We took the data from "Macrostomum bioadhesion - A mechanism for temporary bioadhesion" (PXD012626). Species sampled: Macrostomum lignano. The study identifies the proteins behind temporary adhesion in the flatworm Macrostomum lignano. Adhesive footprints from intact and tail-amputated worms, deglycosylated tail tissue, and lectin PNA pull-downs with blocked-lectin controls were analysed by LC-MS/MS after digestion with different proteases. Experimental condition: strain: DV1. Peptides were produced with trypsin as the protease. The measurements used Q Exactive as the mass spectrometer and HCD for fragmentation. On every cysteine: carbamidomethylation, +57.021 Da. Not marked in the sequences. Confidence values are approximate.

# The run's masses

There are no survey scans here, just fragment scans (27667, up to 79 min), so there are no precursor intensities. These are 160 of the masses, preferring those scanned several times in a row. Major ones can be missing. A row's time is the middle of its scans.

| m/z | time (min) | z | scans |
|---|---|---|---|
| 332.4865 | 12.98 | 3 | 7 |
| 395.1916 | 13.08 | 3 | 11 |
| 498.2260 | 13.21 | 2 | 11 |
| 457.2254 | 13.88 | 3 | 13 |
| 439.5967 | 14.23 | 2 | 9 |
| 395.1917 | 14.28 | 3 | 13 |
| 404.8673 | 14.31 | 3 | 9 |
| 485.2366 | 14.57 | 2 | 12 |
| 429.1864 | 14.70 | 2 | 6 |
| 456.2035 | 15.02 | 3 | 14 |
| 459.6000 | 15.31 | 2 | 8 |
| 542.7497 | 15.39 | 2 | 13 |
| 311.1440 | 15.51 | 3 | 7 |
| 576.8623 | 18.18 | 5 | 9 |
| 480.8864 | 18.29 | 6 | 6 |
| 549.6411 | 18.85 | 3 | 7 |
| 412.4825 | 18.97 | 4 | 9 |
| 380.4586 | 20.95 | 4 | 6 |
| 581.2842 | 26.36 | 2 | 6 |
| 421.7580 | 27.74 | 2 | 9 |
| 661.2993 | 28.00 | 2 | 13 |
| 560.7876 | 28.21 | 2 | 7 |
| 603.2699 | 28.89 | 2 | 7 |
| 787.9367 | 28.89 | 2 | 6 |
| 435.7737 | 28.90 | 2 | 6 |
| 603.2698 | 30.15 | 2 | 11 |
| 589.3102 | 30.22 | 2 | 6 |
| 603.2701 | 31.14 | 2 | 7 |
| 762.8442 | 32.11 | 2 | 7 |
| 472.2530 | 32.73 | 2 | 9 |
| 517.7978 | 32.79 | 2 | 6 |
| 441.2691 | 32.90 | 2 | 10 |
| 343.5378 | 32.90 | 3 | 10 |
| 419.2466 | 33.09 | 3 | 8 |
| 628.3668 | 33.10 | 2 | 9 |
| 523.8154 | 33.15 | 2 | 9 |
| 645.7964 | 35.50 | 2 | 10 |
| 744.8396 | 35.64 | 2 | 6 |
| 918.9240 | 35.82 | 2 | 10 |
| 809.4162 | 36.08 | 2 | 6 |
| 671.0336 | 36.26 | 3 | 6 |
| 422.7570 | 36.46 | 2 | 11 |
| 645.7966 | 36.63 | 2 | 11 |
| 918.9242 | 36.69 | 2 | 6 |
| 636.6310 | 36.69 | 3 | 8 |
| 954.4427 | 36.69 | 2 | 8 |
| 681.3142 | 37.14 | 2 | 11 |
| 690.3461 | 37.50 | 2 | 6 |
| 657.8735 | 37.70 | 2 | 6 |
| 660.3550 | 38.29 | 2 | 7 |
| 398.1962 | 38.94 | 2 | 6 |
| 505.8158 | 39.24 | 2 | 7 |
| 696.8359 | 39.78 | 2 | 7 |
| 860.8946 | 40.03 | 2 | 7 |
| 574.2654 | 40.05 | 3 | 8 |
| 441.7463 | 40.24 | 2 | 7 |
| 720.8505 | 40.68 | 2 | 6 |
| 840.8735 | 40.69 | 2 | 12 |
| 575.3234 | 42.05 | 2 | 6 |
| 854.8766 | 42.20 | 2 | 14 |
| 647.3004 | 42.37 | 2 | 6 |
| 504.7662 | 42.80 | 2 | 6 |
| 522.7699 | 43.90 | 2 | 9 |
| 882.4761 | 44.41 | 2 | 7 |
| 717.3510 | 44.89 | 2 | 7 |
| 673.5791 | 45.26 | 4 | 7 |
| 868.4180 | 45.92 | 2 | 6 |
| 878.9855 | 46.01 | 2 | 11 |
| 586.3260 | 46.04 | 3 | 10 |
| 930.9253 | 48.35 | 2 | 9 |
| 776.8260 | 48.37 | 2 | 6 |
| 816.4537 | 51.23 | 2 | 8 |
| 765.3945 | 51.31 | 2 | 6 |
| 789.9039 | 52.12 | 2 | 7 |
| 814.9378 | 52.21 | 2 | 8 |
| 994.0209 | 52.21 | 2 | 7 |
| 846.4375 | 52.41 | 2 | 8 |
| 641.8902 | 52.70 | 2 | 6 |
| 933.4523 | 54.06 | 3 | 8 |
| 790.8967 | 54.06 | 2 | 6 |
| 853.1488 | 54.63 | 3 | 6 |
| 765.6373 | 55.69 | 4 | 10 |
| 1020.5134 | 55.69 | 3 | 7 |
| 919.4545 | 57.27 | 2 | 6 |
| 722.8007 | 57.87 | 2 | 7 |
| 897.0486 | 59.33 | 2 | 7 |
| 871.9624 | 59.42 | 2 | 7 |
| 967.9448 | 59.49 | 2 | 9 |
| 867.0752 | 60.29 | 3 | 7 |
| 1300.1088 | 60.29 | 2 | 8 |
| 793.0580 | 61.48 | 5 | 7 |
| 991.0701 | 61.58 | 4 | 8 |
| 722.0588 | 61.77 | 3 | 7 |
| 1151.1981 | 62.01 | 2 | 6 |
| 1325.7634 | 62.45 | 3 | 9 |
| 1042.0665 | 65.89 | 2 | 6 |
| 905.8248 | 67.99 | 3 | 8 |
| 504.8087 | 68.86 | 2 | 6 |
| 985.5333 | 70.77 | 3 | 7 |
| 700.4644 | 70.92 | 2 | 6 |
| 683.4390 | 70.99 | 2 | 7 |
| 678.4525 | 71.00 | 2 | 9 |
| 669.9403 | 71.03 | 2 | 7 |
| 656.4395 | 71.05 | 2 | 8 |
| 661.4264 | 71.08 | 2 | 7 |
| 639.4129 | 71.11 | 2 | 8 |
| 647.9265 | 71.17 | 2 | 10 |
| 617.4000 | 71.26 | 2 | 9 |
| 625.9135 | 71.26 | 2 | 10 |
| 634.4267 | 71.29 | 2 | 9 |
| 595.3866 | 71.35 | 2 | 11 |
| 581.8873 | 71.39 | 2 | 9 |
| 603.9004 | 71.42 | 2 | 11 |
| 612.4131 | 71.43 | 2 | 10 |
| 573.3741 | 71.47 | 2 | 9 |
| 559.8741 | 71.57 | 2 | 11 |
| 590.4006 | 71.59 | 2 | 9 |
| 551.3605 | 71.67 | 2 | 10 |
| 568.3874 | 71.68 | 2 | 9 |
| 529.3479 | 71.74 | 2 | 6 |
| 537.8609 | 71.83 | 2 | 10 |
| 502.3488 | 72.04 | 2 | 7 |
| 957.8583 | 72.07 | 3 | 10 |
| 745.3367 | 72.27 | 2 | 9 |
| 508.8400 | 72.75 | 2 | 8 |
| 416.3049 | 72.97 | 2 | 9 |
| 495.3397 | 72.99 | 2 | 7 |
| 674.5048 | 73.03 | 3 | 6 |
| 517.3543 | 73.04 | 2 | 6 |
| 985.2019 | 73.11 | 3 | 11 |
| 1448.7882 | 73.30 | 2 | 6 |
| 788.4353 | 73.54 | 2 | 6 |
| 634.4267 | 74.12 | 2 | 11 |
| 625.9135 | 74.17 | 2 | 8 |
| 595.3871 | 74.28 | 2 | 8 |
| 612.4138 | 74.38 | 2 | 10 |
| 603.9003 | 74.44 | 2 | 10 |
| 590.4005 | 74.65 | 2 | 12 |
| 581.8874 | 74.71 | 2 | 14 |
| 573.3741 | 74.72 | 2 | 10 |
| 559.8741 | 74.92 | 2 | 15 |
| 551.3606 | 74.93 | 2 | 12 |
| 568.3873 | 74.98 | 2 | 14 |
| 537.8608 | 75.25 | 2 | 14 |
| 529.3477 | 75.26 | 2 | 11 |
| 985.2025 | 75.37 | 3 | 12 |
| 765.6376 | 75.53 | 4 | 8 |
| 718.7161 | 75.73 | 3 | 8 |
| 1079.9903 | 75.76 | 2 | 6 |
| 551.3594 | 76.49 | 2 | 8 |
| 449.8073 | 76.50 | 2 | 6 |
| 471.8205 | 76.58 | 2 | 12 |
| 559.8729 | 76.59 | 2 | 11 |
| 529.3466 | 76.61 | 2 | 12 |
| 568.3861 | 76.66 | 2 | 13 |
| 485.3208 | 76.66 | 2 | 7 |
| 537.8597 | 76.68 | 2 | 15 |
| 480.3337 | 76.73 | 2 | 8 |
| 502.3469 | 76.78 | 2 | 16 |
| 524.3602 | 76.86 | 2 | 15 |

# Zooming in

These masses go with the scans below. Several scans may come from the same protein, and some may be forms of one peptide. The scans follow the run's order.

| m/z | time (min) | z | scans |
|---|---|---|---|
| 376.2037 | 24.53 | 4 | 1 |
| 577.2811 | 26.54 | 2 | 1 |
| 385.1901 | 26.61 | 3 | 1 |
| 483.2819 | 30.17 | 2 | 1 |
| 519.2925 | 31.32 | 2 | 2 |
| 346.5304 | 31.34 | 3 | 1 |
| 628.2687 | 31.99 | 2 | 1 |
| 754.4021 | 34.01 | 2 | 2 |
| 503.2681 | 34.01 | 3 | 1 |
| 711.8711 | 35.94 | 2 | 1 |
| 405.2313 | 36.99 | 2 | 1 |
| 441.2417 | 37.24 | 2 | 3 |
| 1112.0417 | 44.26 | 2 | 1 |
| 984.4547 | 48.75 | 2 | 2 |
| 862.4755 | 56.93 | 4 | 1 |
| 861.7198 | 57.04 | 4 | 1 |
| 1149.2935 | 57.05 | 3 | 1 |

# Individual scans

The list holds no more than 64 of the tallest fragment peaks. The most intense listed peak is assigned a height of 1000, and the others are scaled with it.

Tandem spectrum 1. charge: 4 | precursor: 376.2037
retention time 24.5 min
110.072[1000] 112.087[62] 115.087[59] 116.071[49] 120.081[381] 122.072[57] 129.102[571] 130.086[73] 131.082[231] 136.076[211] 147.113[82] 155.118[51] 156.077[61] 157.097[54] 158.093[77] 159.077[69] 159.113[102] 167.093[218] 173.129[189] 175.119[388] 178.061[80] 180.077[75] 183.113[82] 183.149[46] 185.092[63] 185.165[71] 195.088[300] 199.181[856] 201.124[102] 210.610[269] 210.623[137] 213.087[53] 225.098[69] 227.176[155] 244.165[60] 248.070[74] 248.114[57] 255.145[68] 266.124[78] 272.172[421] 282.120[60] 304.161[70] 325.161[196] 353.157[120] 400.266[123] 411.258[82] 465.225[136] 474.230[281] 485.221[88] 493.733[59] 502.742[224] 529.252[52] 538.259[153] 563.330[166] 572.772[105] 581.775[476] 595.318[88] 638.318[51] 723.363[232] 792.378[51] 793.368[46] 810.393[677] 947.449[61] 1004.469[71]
Proposed sequence: LLLSAGHSCYKPR [99%]
Ion assignments: 175.119 [y1], 272.172 [y2], 400.266 [y3], 563.330 [y4], 723.363 [y5], 810.393 [y6], 947.449 [y7], 474.230 [y7++], 1004.469 [y8], 502.742 [y8++], 538.259 [y9++], 581.775 [y10++], 638.318 [y11++], 227.176 [b2], 158.093 [y1-NH3], 255.145 [y2-NH3], 792.378 [y6-H2O], 793.368 [y6-NH3], 465.225 [y7-H2O++], 493.733 [y8-H2O++], 529.252 [y9-H2O++], 572.772 [y10-H2O++], 199.181 [a2], 131.082 [internal-SA-CO], 159.077 [internal-SA], 167.093 [internal-GH-CO], 173.129 [internal-LS-CO], 183.113 [internal-LS-H2O], 195.088 [internal-GH], 201.124 [internal-LS], 225.098 [internal-HS], 248.070 [internal-SC], 266.124 [internal-AGH], 282.120 [internal-GHS], 353.157 [internal-SAGH], 110.072 [imm H], 112.087 [imm R-NH3], 136.076 [imm Y]

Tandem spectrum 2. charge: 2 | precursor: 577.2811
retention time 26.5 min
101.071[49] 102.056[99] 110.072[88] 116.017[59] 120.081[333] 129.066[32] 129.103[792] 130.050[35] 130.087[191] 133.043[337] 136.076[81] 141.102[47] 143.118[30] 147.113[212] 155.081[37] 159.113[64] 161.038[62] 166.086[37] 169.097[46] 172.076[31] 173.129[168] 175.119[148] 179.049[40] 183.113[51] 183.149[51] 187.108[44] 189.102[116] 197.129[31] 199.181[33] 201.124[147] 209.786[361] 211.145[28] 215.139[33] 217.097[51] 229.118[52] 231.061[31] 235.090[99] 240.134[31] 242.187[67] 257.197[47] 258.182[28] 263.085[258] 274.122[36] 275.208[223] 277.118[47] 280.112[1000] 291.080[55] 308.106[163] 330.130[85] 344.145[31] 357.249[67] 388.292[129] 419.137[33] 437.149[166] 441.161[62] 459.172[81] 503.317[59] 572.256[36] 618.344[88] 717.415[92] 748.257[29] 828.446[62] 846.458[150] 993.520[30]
Proposed sequence: CFEVDDIKK [99%]
Ion assignments: 147.113 [y1], 275.208 [y2], 388.292 [y3], 503.317 [y4], 618.344 [y5], 717.415 [y6], 846.458 [y7], 993.520 [y8], 308.106 [b2], 437.149 [b3], 129.103 [y1-H2O], 130.087 [y1-NH3], 257.197 [y2-H2O], 258.182 [y2-NH3], 828.446 [y7-H2O], 419.137 [b3-H2O], 748.257 [b6-H2O], 133.043 [a1], 280.112 [a2], 201.124 [internal-EV-CO], 229.118 [internal-EV], 231.061 [internal-DD], 242.187 [internal-IK], 277.118 [internal-FE], 330.130 [internal-VDD], 344.145 [internal-EVD], 459.172 [internal-EVDD], 102.056 [imm E], 120.081 [imm F]

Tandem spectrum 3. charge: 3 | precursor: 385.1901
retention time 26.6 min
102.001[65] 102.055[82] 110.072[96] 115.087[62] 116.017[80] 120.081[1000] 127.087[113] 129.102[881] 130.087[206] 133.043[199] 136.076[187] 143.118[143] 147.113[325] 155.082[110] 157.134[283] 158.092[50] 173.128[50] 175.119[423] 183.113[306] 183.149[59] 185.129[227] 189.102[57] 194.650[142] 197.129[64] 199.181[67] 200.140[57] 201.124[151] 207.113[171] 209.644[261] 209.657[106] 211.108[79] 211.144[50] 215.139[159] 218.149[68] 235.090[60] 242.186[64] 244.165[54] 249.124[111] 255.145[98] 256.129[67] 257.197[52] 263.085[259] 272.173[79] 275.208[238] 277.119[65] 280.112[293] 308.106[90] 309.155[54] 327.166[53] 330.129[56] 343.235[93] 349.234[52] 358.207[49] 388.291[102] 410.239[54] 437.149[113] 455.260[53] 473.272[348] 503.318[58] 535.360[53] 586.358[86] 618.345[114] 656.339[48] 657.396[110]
The same neutral mass as scan 2, in a different charge state and at about the same time. Recurring here: that scan's b2, b3, y1, y2, y3, y4 and y5.
Proposed sequence: CFEVDDIKK [99%]
Ion assignments: 147.113 [y1], 275.208 [y2], 388.291 [y3], 194.650 [y3++], 503.318 [y4], 618.345 [y5], 308.106 [b2], 437.149 [b3], 129.102 [y1-H2O], 130.087 [y1-NH3], 257.197 [y2-H2O], 133.043 [a1], 280.112 [a2], 330.129 [internal-VDD], 102.055 [imm E], 120.081 [imm F]

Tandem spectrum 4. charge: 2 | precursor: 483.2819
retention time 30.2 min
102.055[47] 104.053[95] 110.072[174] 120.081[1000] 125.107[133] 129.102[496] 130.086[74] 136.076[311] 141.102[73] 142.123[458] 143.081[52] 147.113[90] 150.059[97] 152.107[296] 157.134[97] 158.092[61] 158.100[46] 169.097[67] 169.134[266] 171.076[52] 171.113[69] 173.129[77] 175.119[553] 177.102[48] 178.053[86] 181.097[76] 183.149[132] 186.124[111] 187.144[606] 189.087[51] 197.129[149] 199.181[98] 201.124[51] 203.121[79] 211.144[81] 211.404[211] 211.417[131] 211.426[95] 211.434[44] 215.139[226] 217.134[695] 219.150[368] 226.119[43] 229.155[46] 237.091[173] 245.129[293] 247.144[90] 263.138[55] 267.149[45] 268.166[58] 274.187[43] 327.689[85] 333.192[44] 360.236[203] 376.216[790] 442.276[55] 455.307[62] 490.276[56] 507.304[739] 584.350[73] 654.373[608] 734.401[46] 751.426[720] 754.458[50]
Proposed sequence: LTPFFGKR [90%]
Ion assignments: 175.119 [y1], 360.236 [y3], 507.304 [y4], 654.373 [y5], 327.689 [y5++], 751.426 [y6], 376.216 [y6++], 215.139 [b2], 158.092 [y1-NH3], 490.276 [y4-NH3], 734.401 [y6-NH3], 197.129 [b2-H2O], 187.144 [a2], 186.124 [internal-GK], 217.134 [internal-PF-CO], 245.129 [internal-PF], 333.192 [internal-FGK], 120.081 [imm F]

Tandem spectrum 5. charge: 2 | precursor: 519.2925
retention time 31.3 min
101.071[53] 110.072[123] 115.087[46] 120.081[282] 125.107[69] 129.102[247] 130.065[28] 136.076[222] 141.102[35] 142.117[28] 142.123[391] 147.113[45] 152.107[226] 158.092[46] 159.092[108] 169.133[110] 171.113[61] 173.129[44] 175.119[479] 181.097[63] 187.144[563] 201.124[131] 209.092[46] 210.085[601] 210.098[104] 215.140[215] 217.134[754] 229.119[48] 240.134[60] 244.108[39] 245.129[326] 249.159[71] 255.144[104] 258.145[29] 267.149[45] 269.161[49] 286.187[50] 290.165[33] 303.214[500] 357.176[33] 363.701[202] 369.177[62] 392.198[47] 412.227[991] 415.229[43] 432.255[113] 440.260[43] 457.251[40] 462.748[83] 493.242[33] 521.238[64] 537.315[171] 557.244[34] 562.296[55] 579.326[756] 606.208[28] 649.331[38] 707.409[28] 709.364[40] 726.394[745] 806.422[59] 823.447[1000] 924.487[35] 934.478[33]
Proposed sequence: LTPFFEKR [99%]
Ion assignments: 175.119 [y1], 303.214 [y2], 432.255 [y3], 579.326 [y4], 290.165 [y4++], 726.394 [y5], 363.701 [y5++], 823.447 [y6], 412.227 [y6++], 924.487 [y7], 462.748 [y7++], 215.140 [b2], 158.092 [y1-NH3], 286.187 [y2-NH3], 415.229 [y3-NH3], 562.296 [y4-NH3], 709.364 [y5-NH3], 806.422 [y6-NH3], 187.144 [a2], 217.134 [internal-PF-CO], 240.134 [internal-EK-H2O], 245.129 [internal-PF], 258.145 [internal-EK], 392.198 [internal-PFF], 493.242 [internal-TPFF], 521.238 [internal-PFFE], 649.331 [internal-PFFEK], 120.081 [imm F]

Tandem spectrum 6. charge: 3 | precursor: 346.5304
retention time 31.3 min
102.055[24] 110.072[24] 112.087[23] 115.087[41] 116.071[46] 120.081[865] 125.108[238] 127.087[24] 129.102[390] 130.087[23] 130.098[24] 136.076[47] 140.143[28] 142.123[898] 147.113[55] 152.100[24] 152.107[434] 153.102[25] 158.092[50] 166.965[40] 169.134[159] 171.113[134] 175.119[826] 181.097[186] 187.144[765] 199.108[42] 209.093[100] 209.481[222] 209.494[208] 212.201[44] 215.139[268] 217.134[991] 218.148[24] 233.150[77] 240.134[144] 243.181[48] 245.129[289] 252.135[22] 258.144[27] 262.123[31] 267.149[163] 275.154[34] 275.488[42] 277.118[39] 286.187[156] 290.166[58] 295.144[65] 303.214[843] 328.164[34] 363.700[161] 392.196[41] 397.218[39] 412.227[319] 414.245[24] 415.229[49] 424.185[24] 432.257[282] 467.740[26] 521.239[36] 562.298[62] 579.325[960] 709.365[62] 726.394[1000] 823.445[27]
The same neutral mass as scan 5, at another charge and at about the same time. Recurring here: that scan's y2, y3, y4, y4++, y5, y5++, y6 and y6++.
Proposed sequence: LTPFFEKR [99%]
Ion assignments: 175.119 [y1], 303.214 [y2], 432.257 [y3], 579.325 [y4], 290.166 [y4++], 726.394 [y5], 363.700 [y5++], 823.445 [y6], 412.227 [y6++], 275.154 [y6+++], 215.139 [b2], 158.092 [y1-NH3], 286.187 [y2-NH3], 414.245 [y3-H2O], 415.229 [y3-NH3], 562.298 [y4-NH3], 709.365 [y5-NH3], 187.144 [a2], 171.113 [internal-TP-CO], 181.097 [internal-TP-H2O], 199.108 [internal-TP], 217.134 [internal-PF-CO], 240.134 [internal-EK-H2O], 245.129 [internal-PF], 258.144 [internal-EK], 267.149 [internal-FF-CO], 277.118 [internal-FE], 295.144 [internal-FF], 392.196 [internal-PFF], 424.185 [internal-FFE], 521.239 [internal-PFFE], 102.055 [imm E], 112.087 [imm R-NH3], 120.081 [imm F]

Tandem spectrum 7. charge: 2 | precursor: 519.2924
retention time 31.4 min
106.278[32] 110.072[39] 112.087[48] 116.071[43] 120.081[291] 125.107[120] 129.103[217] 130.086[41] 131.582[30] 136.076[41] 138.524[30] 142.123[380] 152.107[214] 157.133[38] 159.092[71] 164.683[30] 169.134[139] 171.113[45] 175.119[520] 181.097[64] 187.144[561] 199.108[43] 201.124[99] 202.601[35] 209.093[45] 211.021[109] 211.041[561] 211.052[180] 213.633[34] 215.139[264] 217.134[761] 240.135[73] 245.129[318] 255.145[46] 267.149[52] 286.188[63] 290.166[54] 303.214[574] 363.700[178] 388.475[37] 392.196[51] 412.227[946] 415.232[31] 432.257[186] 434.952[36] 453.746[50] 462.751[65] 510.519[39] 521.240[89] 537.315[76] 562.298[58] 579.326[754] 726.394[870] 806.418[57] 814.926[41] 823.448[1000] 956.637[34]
The same precursor as scan 5 and at about the same time. The peaks in common include scan 5's y3, y4, y4++, y5, y5++, y6, y6++ and y7++.
Proposed sequence: LTPFFEKR [99%]
Ion assignments: 175.119 [y1], 303.214 [y2], 432.257 [y3], 579.326 [y4], 290.166 [y4++], 726.394 [y5], 363.700 [y5++], 823.448 [y6], 412.227 [y6++], 462.751 [y7++], 215.139 [b2], 286.188 [y2-NH3], 415.232 [y3-NH3], 562.298 [y4-NH3], 806.418 [y6-NH3], 453.746 [y7-H2O++], 187.144 [a2], 171.113 [internal-TP-CO], 181.097 [internal-TP-H2O], 199.108 [internal-TP], 217.134 [internal-PF-CO], 245.129 [internal-PF], 392.196 [internal-PFF], 521.240 [internal-PFFE], 112.087 [imm R-NH3], 120.081 [imm F]

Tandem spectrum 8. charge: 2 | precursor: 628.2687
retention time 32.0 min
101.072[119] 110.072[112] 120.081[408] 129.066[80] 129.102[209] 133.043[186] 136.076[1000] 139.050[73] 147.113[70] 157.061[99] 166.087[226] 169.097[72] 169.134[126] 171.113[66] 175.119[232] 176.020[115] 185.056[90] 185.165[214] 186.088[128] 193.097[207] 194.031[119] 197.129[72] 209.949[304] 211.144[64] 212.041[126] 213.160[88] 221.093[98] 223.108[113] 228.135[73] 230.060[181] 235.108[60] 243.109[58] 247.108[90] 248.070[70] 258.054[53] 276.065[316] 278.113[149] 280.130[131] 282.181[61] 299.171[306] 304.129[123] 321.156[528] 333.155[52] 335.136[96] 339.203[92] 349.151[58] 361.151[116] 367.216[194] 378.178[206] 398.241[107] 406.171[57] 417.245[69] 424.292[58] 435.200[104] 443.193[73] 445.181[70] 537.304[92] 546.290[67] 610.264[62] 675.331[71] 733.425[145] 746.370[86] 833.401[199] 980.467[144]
Proposed sequence: CDFSAEELER [99%]
Ion assignments: 175.119 [y1], 417.245 [y3], 546.290 [y4], 675.331 [y5], 746.370 [y6], 833.401 [y7], 980.467 [y8], 276.065 [b2], 258.054 [b2-H2O], 133.043 [a1], 248.070 [a2], 120.081 [imm F]

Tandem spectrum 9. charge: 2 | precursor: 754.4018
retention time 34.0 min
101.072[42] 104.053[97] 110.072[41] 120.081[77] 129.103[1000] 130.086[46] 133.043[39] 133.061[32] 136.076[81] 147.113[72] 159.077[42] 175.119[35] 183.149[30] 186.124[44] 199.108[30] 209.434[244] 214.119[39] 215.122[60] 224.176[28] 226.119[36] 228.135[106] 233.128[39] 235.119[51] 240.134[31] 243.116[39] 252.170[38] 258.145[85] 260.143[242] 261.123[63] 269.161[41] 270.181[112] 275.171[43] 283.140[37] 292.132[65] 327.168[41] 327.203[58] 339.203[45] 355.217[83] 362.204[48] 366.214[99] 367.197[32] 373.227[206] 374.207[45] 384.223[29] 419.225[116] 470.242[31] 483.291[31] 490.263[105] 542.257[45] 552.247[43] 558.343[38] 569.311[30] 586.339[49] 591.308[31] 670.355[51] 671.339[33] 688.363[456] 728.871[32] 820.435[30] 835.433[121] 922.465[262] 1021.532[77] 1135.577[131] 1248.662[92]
Proposed sequence: MKINVSFPTAGSQK [99%]
Ion assignments: 147.113 [y1], 275.171 [y2], 362.204 [y3], 419.225 [y4], 490.263 [y5], 591.308 [y6], 688.363 [y7], 835.433 [y8], 922.465 [y9], 1021.532 [y10], 1135.577 [y11], 1248.662 [y12], 260.143 [b2], 373.227 [b3], 586.339 [b5], 820.435 [b7], 129.103 [y1-H2O], 130.086 [y1-NH3], 258.145 [y2-NH3], 670.355 [y7-H2O], 671.339 [y7-NH3], 243.116 [b2-NH3], 355.217 [b3-H2O], 470.242 [b4-NH3], 569.311 [b5-NH3], 558.343 [a5], 186.124 [internal-NV-CO], 199.108 [internal-PT], 214.119 [internal-NV], 228.135 [internal-IN], 327.168 [internal-PTAG], 327.203 [internal-INV], 542.257 [internal-PTAGSQ], 101.072 [imm Q], 104.053 [imm M], 120.081 [imm F]

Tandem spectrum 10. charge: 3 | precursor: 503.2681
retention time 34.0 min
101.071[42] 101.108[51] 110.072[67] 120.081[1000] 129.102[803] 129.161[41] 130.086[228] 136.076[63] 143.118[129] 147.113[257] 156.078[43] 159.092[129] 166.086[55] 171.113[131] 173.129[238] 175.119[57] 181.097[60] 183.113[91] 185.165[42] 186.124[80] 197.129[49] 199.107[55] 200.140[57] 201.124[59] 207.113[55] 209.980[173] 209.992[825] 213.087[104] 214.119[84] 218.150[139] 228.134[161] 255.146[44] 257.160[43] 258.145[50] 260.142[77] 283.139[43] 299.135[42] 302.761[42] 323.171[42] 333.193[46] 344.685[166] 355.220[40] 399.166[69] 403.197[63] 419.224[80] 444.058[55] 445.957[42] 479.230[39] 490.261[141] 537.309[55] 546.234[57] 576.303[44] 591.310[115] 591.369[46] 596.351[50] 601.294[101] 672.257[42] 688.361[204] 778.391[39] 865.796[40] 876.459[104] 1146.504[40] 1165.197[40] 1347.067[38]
Same neutral mass as scan 9, at another charge and at about the same time. Recurring here: scan 9's b2, y1, y4, y5, y6 and y7.
Proposed sequence: MKINVSFPTAGSQK [90%]
Ion assignments: 147.113 [y1], 419.224 [y4], 490.261 [y5], 591.310 [y6], 688.361 [y7], 344.685 [y7++], 260.142 [b2], 129.102 [y1-H2O], 130.086 [y1-NH3], 257.160 [y2-H2O], 258.145 [y2-NH3], 355.220 [b3-H2O], 101.071 [imm Q], 101.108 [imm K], 120.081 [imm F]

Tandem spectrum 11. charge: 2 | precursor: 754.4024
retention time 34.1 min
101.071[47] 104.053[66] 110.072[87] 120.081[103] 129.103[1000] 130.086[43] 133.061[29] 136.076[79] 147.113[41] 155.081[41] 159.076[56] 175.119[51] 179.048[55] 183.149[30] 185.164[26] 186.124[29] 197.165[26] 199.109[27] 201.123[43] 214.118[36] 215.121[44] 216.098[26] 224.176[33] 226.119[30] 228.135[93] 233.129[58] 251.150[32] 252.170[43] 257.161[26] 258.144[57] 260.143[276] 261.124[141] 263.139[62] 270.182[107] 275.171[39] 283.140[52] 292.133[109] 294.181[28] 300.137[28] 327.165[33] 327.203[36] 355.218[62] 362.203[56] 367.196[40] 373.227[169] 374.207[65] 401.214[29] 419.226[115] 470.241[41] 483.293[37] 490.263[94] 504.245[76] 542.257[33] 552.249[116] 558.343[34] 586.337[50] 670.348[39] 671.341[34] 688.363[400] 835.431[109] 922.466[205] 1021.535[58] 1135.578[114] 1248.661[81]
Same precursor as scan 9 and at about the same time. Recurring here: that scan's y4, y5, y7, y8, y9, y10, y11 and y12.
Proposed sequence: MKINVSFPTAGSQK [99%]
Ion assignments: 147.113 [y1], 275.171 [y2], 362.203 [y3], 419.226 [y4], 490.263 [y5], 688.363 [y7], 835.431 [y8], 922.466 [y9], 1021.535 [y10], 1135.578 [y11], 1248.661 [y12], 260.143 [b2], 373.227 [b3], 586.337 [b5], 129.103 [y1-H2O], 130.086 [y1-NH3], 257.161 [y2-H2O], 258.144 [y2-NH3], 401.214 [y4-H2O], 670.348 [y7-H2O], 671.341 [y7-NH3], 355.218 [b3-H2O], 470.241 [b4-NH3], 558.343 [a5], 186.124 [internal-NV-CO], 199.109 [internal-PT], 214.118 [internal-NV], 216.098 [internal-SQ], 228.135 [internal-IN], 327.165 [internal-PTAG], 327.203 [internal-INV], 542.257 [internal-PTAGSQ], 101.071 [imm Q], 104.053 [imm M], 120.081 [imm F]

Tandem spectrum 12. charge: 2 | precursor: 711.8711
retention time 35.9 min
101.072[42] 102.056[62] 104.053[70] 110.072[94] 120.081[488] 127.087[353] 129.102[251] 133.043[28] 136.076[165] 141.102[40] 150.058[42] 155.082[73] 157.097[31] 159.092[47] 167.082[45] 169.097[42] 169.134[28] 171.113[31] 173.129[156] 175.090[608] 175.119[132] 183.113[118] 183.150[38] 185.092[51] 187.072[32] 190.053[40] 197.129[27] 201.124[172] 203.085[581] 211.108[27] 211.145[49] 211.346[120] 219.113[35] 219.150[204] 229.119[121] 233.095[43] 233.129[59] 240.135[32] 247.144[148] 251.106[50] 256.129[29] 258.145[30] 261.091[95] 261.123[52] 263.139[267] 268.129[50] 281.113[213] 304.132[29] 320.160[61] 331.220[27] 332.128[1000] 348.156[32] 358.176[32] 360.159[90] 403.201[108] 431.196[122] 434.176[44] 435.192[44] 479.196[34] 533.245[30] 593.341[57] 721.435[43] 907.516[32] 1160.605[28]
Proposed sequence: SLGEEWKGYVVR [70%]
Ion assignments: 175.119 [y1], 593.341 [y5], 721.435 [y6], 907.516 [y7], 201.124 [b2], 258.145 [b3], 183.113 [b2-H2O], 240.135 [b3-H2O], 173.129 [a2], 102.056 [imm E], 136.076 [imm Y], 159.092 [imm W]

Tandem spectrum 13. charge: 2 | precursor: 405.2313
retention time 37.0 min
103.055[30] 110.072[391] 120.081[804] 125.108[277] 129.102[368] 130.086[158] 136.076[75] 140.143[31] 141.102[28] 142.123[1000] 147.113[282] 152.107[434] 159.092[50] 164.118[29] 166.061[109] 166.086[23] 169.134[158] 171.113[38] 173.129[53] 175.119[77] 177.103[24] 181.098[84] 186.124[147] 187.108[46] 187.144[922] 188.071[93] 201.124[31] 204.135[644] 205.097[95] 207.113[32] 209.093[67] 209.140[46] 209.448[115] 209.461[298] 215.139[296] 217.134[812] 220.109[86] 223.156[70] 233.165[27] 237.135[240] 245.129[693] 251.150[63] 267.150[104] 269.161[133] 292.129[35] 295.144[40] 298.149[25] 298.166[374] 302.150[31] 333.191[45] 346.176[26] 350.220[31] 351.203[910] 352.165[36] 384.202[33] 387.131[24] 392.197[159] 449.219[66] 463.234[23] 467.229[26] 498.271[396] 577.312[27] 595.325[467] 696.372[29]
Relative to scan 4, this peptide measures about 156.10 Da lighter. Recurring here: scan 4's b2. Shifted by that mass, divided by the ion's charge: that scan's y3 to 204.135 (y2 here), y4 to 351.203 (y3 here), y5 to 498.271 (y4 here), y6 to 595.325 (y5 here), y6++ to 298.166 (y5++ here).
Proposed sequence: LTPFFGK [99%]
Ion assignments: 147.113 [y1], 204.135 [y2], 351.203 [y3], 498.271 [y4], 595.325 [y5], 298.166 [y5++], 696.372 [y6], 215.139 [b2], 129.102 [y1-H2O], 130.086 [y1-NH3], 186.124 [y2-H2O], 187.108 [y2-NH3], 333.191 [y3-H2O], 187.144 [a2], 177.103 [internal-FG-CO], 205.097 [internal-FG], 217.134 [internal-PF-CO], 245.129 [internal-PF], 267.150 [internal-FF-CO], 295.144 [internal-FF], 346.176 [internal-TPF], 352.165 [internal-FFG], 392.197 [internal-PFF], 449.219 [internal-PFFG], 120.081 [imm F]

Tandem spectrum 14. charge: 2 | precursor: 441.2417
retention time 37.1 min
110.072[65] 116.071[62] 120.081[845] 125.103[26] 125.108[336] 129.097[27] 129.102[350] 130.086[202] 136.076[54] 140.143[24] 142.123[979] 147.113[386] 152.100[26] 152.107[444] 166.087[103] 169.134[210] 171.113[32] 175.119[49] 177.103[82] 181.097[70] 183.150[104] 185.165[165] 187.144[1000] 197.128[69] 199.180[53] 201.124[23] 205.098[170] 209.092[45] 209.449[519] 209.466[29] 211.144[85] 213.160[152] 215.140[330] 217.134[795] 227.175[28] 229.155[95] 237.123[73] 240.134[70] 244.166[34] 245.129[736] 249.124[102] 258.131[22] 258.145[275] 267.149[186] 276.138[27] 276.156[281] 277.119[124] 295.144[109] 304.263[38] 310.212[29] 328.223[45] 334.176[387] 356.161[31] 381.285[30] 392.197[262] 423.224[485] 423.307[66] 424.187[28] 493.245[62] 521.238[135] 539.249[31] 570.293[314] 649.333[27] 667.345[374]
Compared with scan 6, the neutral mass is about 156.10 Da lighter. The peaks in common include scan 6's b2. Shifted by that mass: scan 6's y2 to 147.113 (y1 here), y3 to 276.156 (y2 here), y4 to 423.224 (y3 here), y5 to 570.293 (y4 here), y6 to 667.345 (y5 here).
Proposed sequence: LTPFFEK [99%]
Ion assignments: 147.113 [y1], 276.156 [y2], 423.224 [y3], 570.293 [y4], 667.345 [y5], 334.176 [y5++], 215.140 [b2], 129.102 [y1-H2O], 130.086 [y1-NH3], 258.145 [y2-H2O], 649.333 [y5-H2O], 197.128 [b2-H2O], 187.144 [a2], 217.134 [internal-PF-CO], 245.129 [internal-PF], 249.124 [internal-FE-CO], 267.149 [internal-FF-CO], 277.119 [internal-FE], 295.144 [internal-FF], 392.197 [internal-PFF], 424.187 [internal-FFE], 493.245 [internal-TPFF], 521.238 [internal-PFFE], 120.081 [imm F]

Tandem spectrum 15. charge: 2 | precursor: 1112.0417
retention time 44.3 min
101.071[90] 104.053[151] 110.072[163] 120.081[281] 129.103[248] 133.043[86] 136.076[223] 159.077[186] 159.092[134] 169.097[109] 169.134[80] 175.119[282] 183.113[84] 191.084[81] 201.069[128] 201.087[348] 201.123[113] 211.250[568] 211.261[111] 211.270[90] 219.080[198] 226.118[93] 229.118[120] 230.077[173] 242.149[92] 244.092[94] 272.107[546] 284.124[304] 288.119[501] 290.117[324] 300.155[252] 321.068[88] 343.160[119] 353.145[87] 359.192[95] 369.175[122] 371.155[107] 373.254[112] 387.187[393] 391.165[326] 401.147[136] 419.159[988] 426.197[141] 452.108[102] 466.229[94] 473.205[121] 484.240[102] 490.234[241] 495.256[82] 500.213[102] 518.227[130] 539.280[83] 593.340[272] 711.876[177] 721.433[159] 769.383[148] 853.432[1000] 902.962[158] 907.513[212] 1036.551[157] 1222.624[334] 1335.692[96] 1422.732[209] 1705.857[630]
Proposed sequence: MSAEVPADSLGEEWKGYVVR [99%]
Ion assignments: 175.119 [y1], 373.254 [y3], 593.340 [y5], 721.433 [y6], 907.513 [y7], 1036.551 [y8], 1222.624 [y10], 1335.692 [y11], 1422.732 [y12], 711.876 [y12++], 769.383 [y13++], 1705.857 [y15], 853.432 [y15++], 902.962 [y16++], 219.080 [b2], 290.117 [b3], 419.159 [b4], 518.227 [b5], 201.069 [b2-H2O], 272.107 [b3-H2O], 401.147 [b4-H2O], 500.213 [b5-H2O], 191.084 [a2], 391.165 [a4], 490.234 [a5], 159.077 [internal-SA], 169.097 [internal-PA], 183.113 [internal-SL-H2O], 201.087 [internal-AE], 201.123 [internal-SL], 229.118 [internal-EV], 284.124 [internal-PAD], 288.119 [internal-SAE], 300.155 [internal-AEV], 371.155 [internal-PADS], 387.187 [internal-SAEV], 484.240 [internal-PADSL], 104.053 [imm M], 136.076 [imm Y], 159.092 [imm W]

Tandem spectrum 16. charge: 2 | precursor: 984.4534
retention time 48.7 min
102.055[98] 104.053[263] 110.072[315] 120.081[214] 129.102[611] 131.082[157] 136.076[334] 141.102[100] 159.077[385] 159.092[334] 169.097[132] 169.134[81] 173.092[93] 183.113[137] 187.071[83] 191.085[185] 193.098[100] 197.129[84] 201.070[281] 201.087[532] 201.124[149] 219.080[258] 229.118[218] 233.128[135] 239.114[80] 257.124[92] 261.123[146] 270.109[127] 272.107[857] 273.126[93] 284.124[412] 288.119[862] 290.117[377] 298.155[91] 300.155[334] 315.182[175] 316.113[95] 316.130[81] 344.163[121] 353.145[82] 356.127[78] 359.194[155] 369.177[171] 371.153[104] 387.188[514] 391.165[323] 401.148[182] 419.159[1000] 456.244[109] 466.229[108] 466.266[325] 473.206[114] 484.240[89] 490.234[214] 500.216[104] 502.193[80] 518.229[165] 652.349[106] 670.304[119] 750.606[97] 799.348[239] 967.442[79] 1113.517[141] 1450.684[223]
Against scan 15, this peptide measures about 255.18 Da lighter. Recurring here: scan 15's b2, b3, b4 and b5. Moved by the same mass: scan 15's y6 to 466.266 (y4 here), y7 to 652.349 (y5 here), y15 to 1450.684 (y13 here).
Proposed sequence: MSAEVPADSLGEEWKGYV [90%]
Ion assignments: 466.266 [y4], 652.349 [y5], 1450.684 [y13], 219.080 [b2], 290.117 [b3], 419.159 [b4], 518.229 [b5], 201.070 [b2-H2O], 272.107 [b3-H2O], 401.148 [b4-H2O], 500.216 [b5-H2O], 191.085 [a2], 391.165 [a4], 490.234 [a5], 270.109 [internal-SAE-H2O], 284.124 [internal-PAD], 288.119 [internal-SAE], 300.155 [internal-AEV], 316.113 [internal-GEE], 371.153 [internal-PADS], 387.188 [internal-SAEV], 484.240 [internal-PADSL], 502.193 [internal-GEEW], 102.055 [imm E], 104.053 [imm M], 136.076 [imm Y], 159.092 [imm W]

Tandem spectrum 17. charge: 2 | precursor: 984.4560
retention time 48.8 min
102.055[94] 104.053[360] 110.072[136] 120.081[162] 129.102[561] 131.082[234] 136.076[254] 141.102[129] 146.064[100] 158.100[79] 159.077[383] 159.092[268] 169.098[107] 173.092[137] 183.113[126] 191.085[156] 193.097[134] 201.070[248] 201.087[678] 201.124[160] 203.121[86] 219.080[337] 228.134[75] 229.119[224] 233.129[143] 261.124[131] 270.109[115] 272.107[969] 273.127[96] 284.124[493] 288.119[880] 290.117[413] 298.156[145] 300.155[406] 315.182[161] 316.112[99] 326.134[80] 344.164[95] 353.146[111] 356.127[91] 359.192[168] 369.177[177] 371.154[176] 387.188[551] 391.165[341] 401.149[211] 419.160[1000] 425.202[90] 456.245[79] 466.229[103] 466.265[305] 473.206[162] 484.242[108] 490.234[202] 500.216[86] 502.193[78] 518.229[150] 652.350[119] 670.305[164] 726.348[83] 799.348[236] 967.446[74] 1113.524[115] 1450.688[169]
The same precursor as scan 16 and at about the same time. Shared peaks include scan 16's b2, b3, b4, b5, y4, y5 and y13.
Proposed sequence: MSAEVPADSLGEEWKGYV [90%]
Ion assignments: 466.265 [y4], 652.350 [y5], 967.446 [y8], 1450.688 [y13], 219.080 [b2], 290.117 [b3], 419.160 [b4], 518.229 [b5], 201.070 [b2-H2O], 272.107 [b3-H2O], 401.149 [b4-H2O], 500.216 [b5-H2O], 191.085 [a2], 391.165 [a4], 490.234 [a5], 270.109 [internal-SAE-H2O], 284.124 [internal-PAD], 288.119 [internal-SAE], 300.155 [internal-AEV], 316.112 [internal-GEE], 371.154 [internal-PADS], 387.188 [internal-SAEV], 484.242 [internal-PADSL], 502.193 [internal-GEEW], 102.055 [imm E], 104.053 [imm M], 136.076 [imm Y], 159.092 [imm W]

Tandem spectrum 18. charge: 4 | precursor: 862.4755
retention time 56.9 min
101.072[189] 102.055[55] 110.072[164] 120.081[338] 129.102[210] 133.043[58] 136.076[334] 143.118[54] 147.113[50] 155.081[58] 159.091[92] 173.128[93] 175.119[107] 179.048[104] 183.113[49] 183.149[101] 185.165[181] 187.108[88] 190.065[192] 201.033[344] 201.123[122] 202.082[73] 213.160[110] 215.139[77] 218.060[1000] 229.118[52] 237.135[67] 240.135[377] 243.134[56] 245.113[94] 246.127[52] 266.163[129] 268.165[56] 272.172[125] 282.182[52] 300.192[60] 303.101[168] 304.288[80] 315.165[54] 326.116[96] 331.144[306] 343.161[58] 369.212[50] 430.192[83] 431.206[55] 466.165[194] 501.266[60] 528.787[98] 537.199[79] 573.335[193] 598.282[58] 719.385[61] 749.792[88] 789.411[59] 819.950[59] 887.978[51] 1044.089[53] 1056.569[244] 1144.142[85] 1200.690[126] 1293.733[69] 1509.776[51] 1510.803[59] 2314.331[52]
Proposed sequence: GCIVDSNLSVLSLVIVHKGPGEIPGLTDTTVPR at M+3 [90%]
Ion assignments: 175.119 [y1], 272.172 [y2], 573.335 [y5], 789.411 [y7], 1056.569 [y10], 528.787 [y10++], 887.978 [y17++], 218.060 [b2], 331.144 [b3], 190.065 [a2], 268.165 [internal-IPG], 282.182 [internal-LSV-H2O], 300.192 [internal-LSV], 315.165 [internal-SNL], 369.212 [internal-PGLT], 430.192 [internal-DSNL], 102.055 [imm E], 110.072 [imm H], 133.043 [imm C(cam)]

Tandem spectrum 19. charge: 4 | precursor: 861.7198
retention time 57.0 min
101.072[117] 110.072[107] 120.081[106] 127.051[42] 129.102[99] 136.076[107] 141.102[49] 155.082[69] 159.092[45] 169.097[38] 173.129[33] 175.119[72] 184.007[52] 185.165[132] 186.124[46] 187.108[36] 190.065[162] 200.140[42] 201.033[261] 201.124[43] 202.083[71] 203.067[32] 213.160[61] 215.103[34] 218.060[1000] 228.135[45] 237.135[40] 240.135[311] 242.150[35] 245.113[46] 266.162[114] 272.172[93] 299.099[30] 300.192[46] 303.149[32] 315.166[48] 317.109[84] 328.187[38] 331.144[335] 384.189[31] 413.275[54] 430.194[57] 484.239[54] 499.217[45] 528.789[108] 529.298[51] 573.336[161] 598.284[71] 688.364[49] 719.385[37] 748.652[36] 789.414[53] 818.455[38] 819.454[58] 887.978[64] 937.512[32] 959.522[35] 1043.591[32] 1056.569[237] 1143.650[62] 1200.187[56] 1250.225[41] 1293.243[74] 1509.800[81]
Proposed sequence: GCIVDSNLSVLSLVIVHKGPGEIPGLTDTTVPR [99%]
Ion assignments: 175.119 [y1], 272.172 [y2], 186.124 [y3++], 573.336 [y5], 688.364 [y6], 789.414 [y7], 959.522 [y9], 1056.569 [y10], 528.789 [y10++], 1509.800 [y15], 819.454 [y16++], 887.978 [y17++], 937.512 [y18++], 1043.591 [y20++], 1143.650 [y22++], 1200.187 [y23++], 1293.243 [y25++], 218.060 [b2], 331.144 [b3], 228.135 [y4-NH3++], 190.065 [a2], 303.149 [a3], 155.082 [internal-GP], 169.097 [internal-SV-H2O], 173.129 [internal-LS-CO], 185.165 [internal-IV-CO], 187.108 [internal-SV], 201.124 [internal-LS], 202.083 [internal-SN], 203.067 [internal-DS], 213.160 [internal-IV], 215.103 [internal-VD], 237.135 [internal-VH], 266.162 [internal-HK], 299.099 [internal-DSN-H2O], 300.192 [internal-LSV], 315.166 [internal-SNL], 317.109 [internal-DSN], 328.187 [internal-IVD], 413.275 [internal-LSVL], 430.194 [internal-DSNL], 484.239 [internal-PGLTD], 110.072 [imm H]

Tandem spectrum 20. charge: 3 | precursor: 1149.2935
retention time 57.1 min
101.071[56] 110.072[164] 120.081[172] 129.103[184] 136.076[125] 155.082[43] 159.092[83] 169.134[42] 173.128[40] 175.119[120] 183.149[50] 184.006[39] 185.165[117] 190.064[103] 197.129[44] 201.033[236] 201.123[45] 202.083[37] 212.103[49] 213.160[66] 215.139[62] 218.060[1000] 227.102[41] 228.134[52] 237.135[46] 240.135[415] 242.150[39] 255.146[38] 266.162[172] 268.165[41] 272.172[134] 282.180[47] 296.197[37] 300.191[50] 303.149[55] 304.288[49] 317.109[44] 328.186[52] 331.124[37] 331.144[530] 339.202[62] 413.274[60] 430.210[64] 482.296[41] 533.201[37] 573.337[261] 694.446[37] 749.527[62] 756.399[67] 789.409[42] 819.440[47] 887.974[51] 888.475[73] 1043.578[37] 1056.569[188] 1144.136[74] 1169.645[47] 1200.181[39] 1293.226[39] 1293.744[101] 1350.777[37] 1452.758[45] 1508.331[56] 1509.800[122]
Proposed sequence: GCIVDSNLSVLSLVIVHKGPGEIPGLTDTTVPR at M+2 [98%]
Ion assignments: 175.119 [y1], 272.172 [y2], 573.337 [y5], 789.409 [y7], 1056.569 [y10], 1169.645 [y11], 1452.758 [y14], 1509.800 [y15], 819.440 [y16++], 887.974 [y17++], 1043.578 [y20++], 1200.181 [y23++], 1293.226 [y25++], 218.060 [b2], 331.144 [b3], 430.210 [b4], 255.146 [y2-NH3], 228.134 [y4-NH3++], 190.064 [a2], 303.149 [a3], 155.082 [internal-GP], 169.134 [internal-VP-CO], 173.128 [internal-LS-CO], 185.165 [internal-IV-CO], 197.129 [internal-VP], 201.123 [internal-LS], 202.083 [internal-SN], 212.103 [internal-GPG], 213.160 [internal-IV], 215.139 [internal-LT], 237.135 [internal-VH], 266.162 [internal-HK], 268.165 [internal-IPG], 282.180 [internal-LSV-H2O], 300.191 [internal-LSV], 317.109 [internal-DSN], 328.186 [internal-IVD], 413.274 [internal-LSVL], 110.072 [imm H], 888.475 [y17++ iso1]

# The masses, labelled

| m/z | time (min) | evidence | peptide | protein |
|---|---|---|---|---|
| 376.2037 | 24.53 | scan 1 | LLLSAGHSCYKPR | Small ribosomal subunit protein eS6 (A0A267EI14) |
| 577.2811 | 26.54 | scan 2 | CFEVDDIKK | Small ribosomal subunit protein eS6 (A0A267EI14) |
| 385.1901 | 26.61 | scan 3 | CFEVDDIKK | Small ribosomal subunit protein eS6 (A0A267EI14) |
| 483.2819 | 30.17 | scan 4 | LTPFFGKR | a variant or close relative of Small ribosomal subunit protein eS6 (A0A267EI14) |
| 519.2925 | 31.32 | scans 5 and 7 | LTPFFEKR | Small ribosomal subunit protein eS6 (A0A267EI14) |
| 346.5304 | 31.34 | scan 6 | LTPFFEKR | Small ribosomal subunit protein eS6 (A0A267EI14) |
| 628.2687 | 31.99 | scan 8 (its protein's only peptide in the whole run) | CDFSAEELER | S-phase kinase-associated protein 1 (A0A267EHK5) (rests on one peptide) |
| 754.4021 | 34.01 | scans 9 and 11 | MKINVSFPTAGSQK | Small ribosomal subunit protein eS6 (A0A267EI14) |
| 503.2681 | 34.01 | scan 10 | MKINVSFPTAGSQK | Small ribosomal subunit protein eS6 (A0A267EI14) |
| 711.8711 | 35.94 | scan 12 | SLGEEWKGYVVR (uncertain) | Small ribosomal subunit protein eS6 (A0A267EI14), if the peptide is right |
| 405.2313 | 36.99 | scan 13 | LTPFFGK | a variant or close relative of Small ribosomal subunit protein eS6 (A0A267EI14) |
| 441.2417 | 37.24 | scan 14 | LTPFFEK | Small ribosomal subunit protein eS6 (A0A267EI14) |
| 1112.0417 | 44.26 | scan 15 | MSAEVPADSLGEEWKGYVVR | Small ribosomal subunit protein eS6 (A0A267EI14) |
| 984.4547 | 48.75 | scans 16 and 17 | MSAEVPADSLGEEWKGYV | Small ribosomal subunit protein eS6 (A0A267EI14) |
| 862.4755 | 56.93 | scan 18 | GCIVDSNLSVLSLVIVHKGPGEIPGLTDTTVPR at M+3 | Small ribosomal subunit protein eS6 (A0A267EI14) |
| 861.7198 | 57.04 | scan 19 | GCIVDSNLSVLSLVIVHKGPGEIPGLTDTTVPR | Small ribosomal subunit protein eS6 (A0A267EI14) |
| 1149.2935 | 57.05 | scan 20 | GCIVDSNLSVLSLVIVHKGPGEIPGLTDTTVPR at M+2 | Small ribosomal subunit protein eS6 (A0A267EI14) |

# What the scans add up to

- Scans 1, 2, 3, 4, 5, 6, 7, 9, 10, 11, 13, 14, 15, 16, 17, 18, 19 and 20: 10 peptides of Small ribosomal subunit protein eS6 (BOX15_Mlig027410g1, A0A267EI14) or of its close relatives. Scan 12 may belong here too.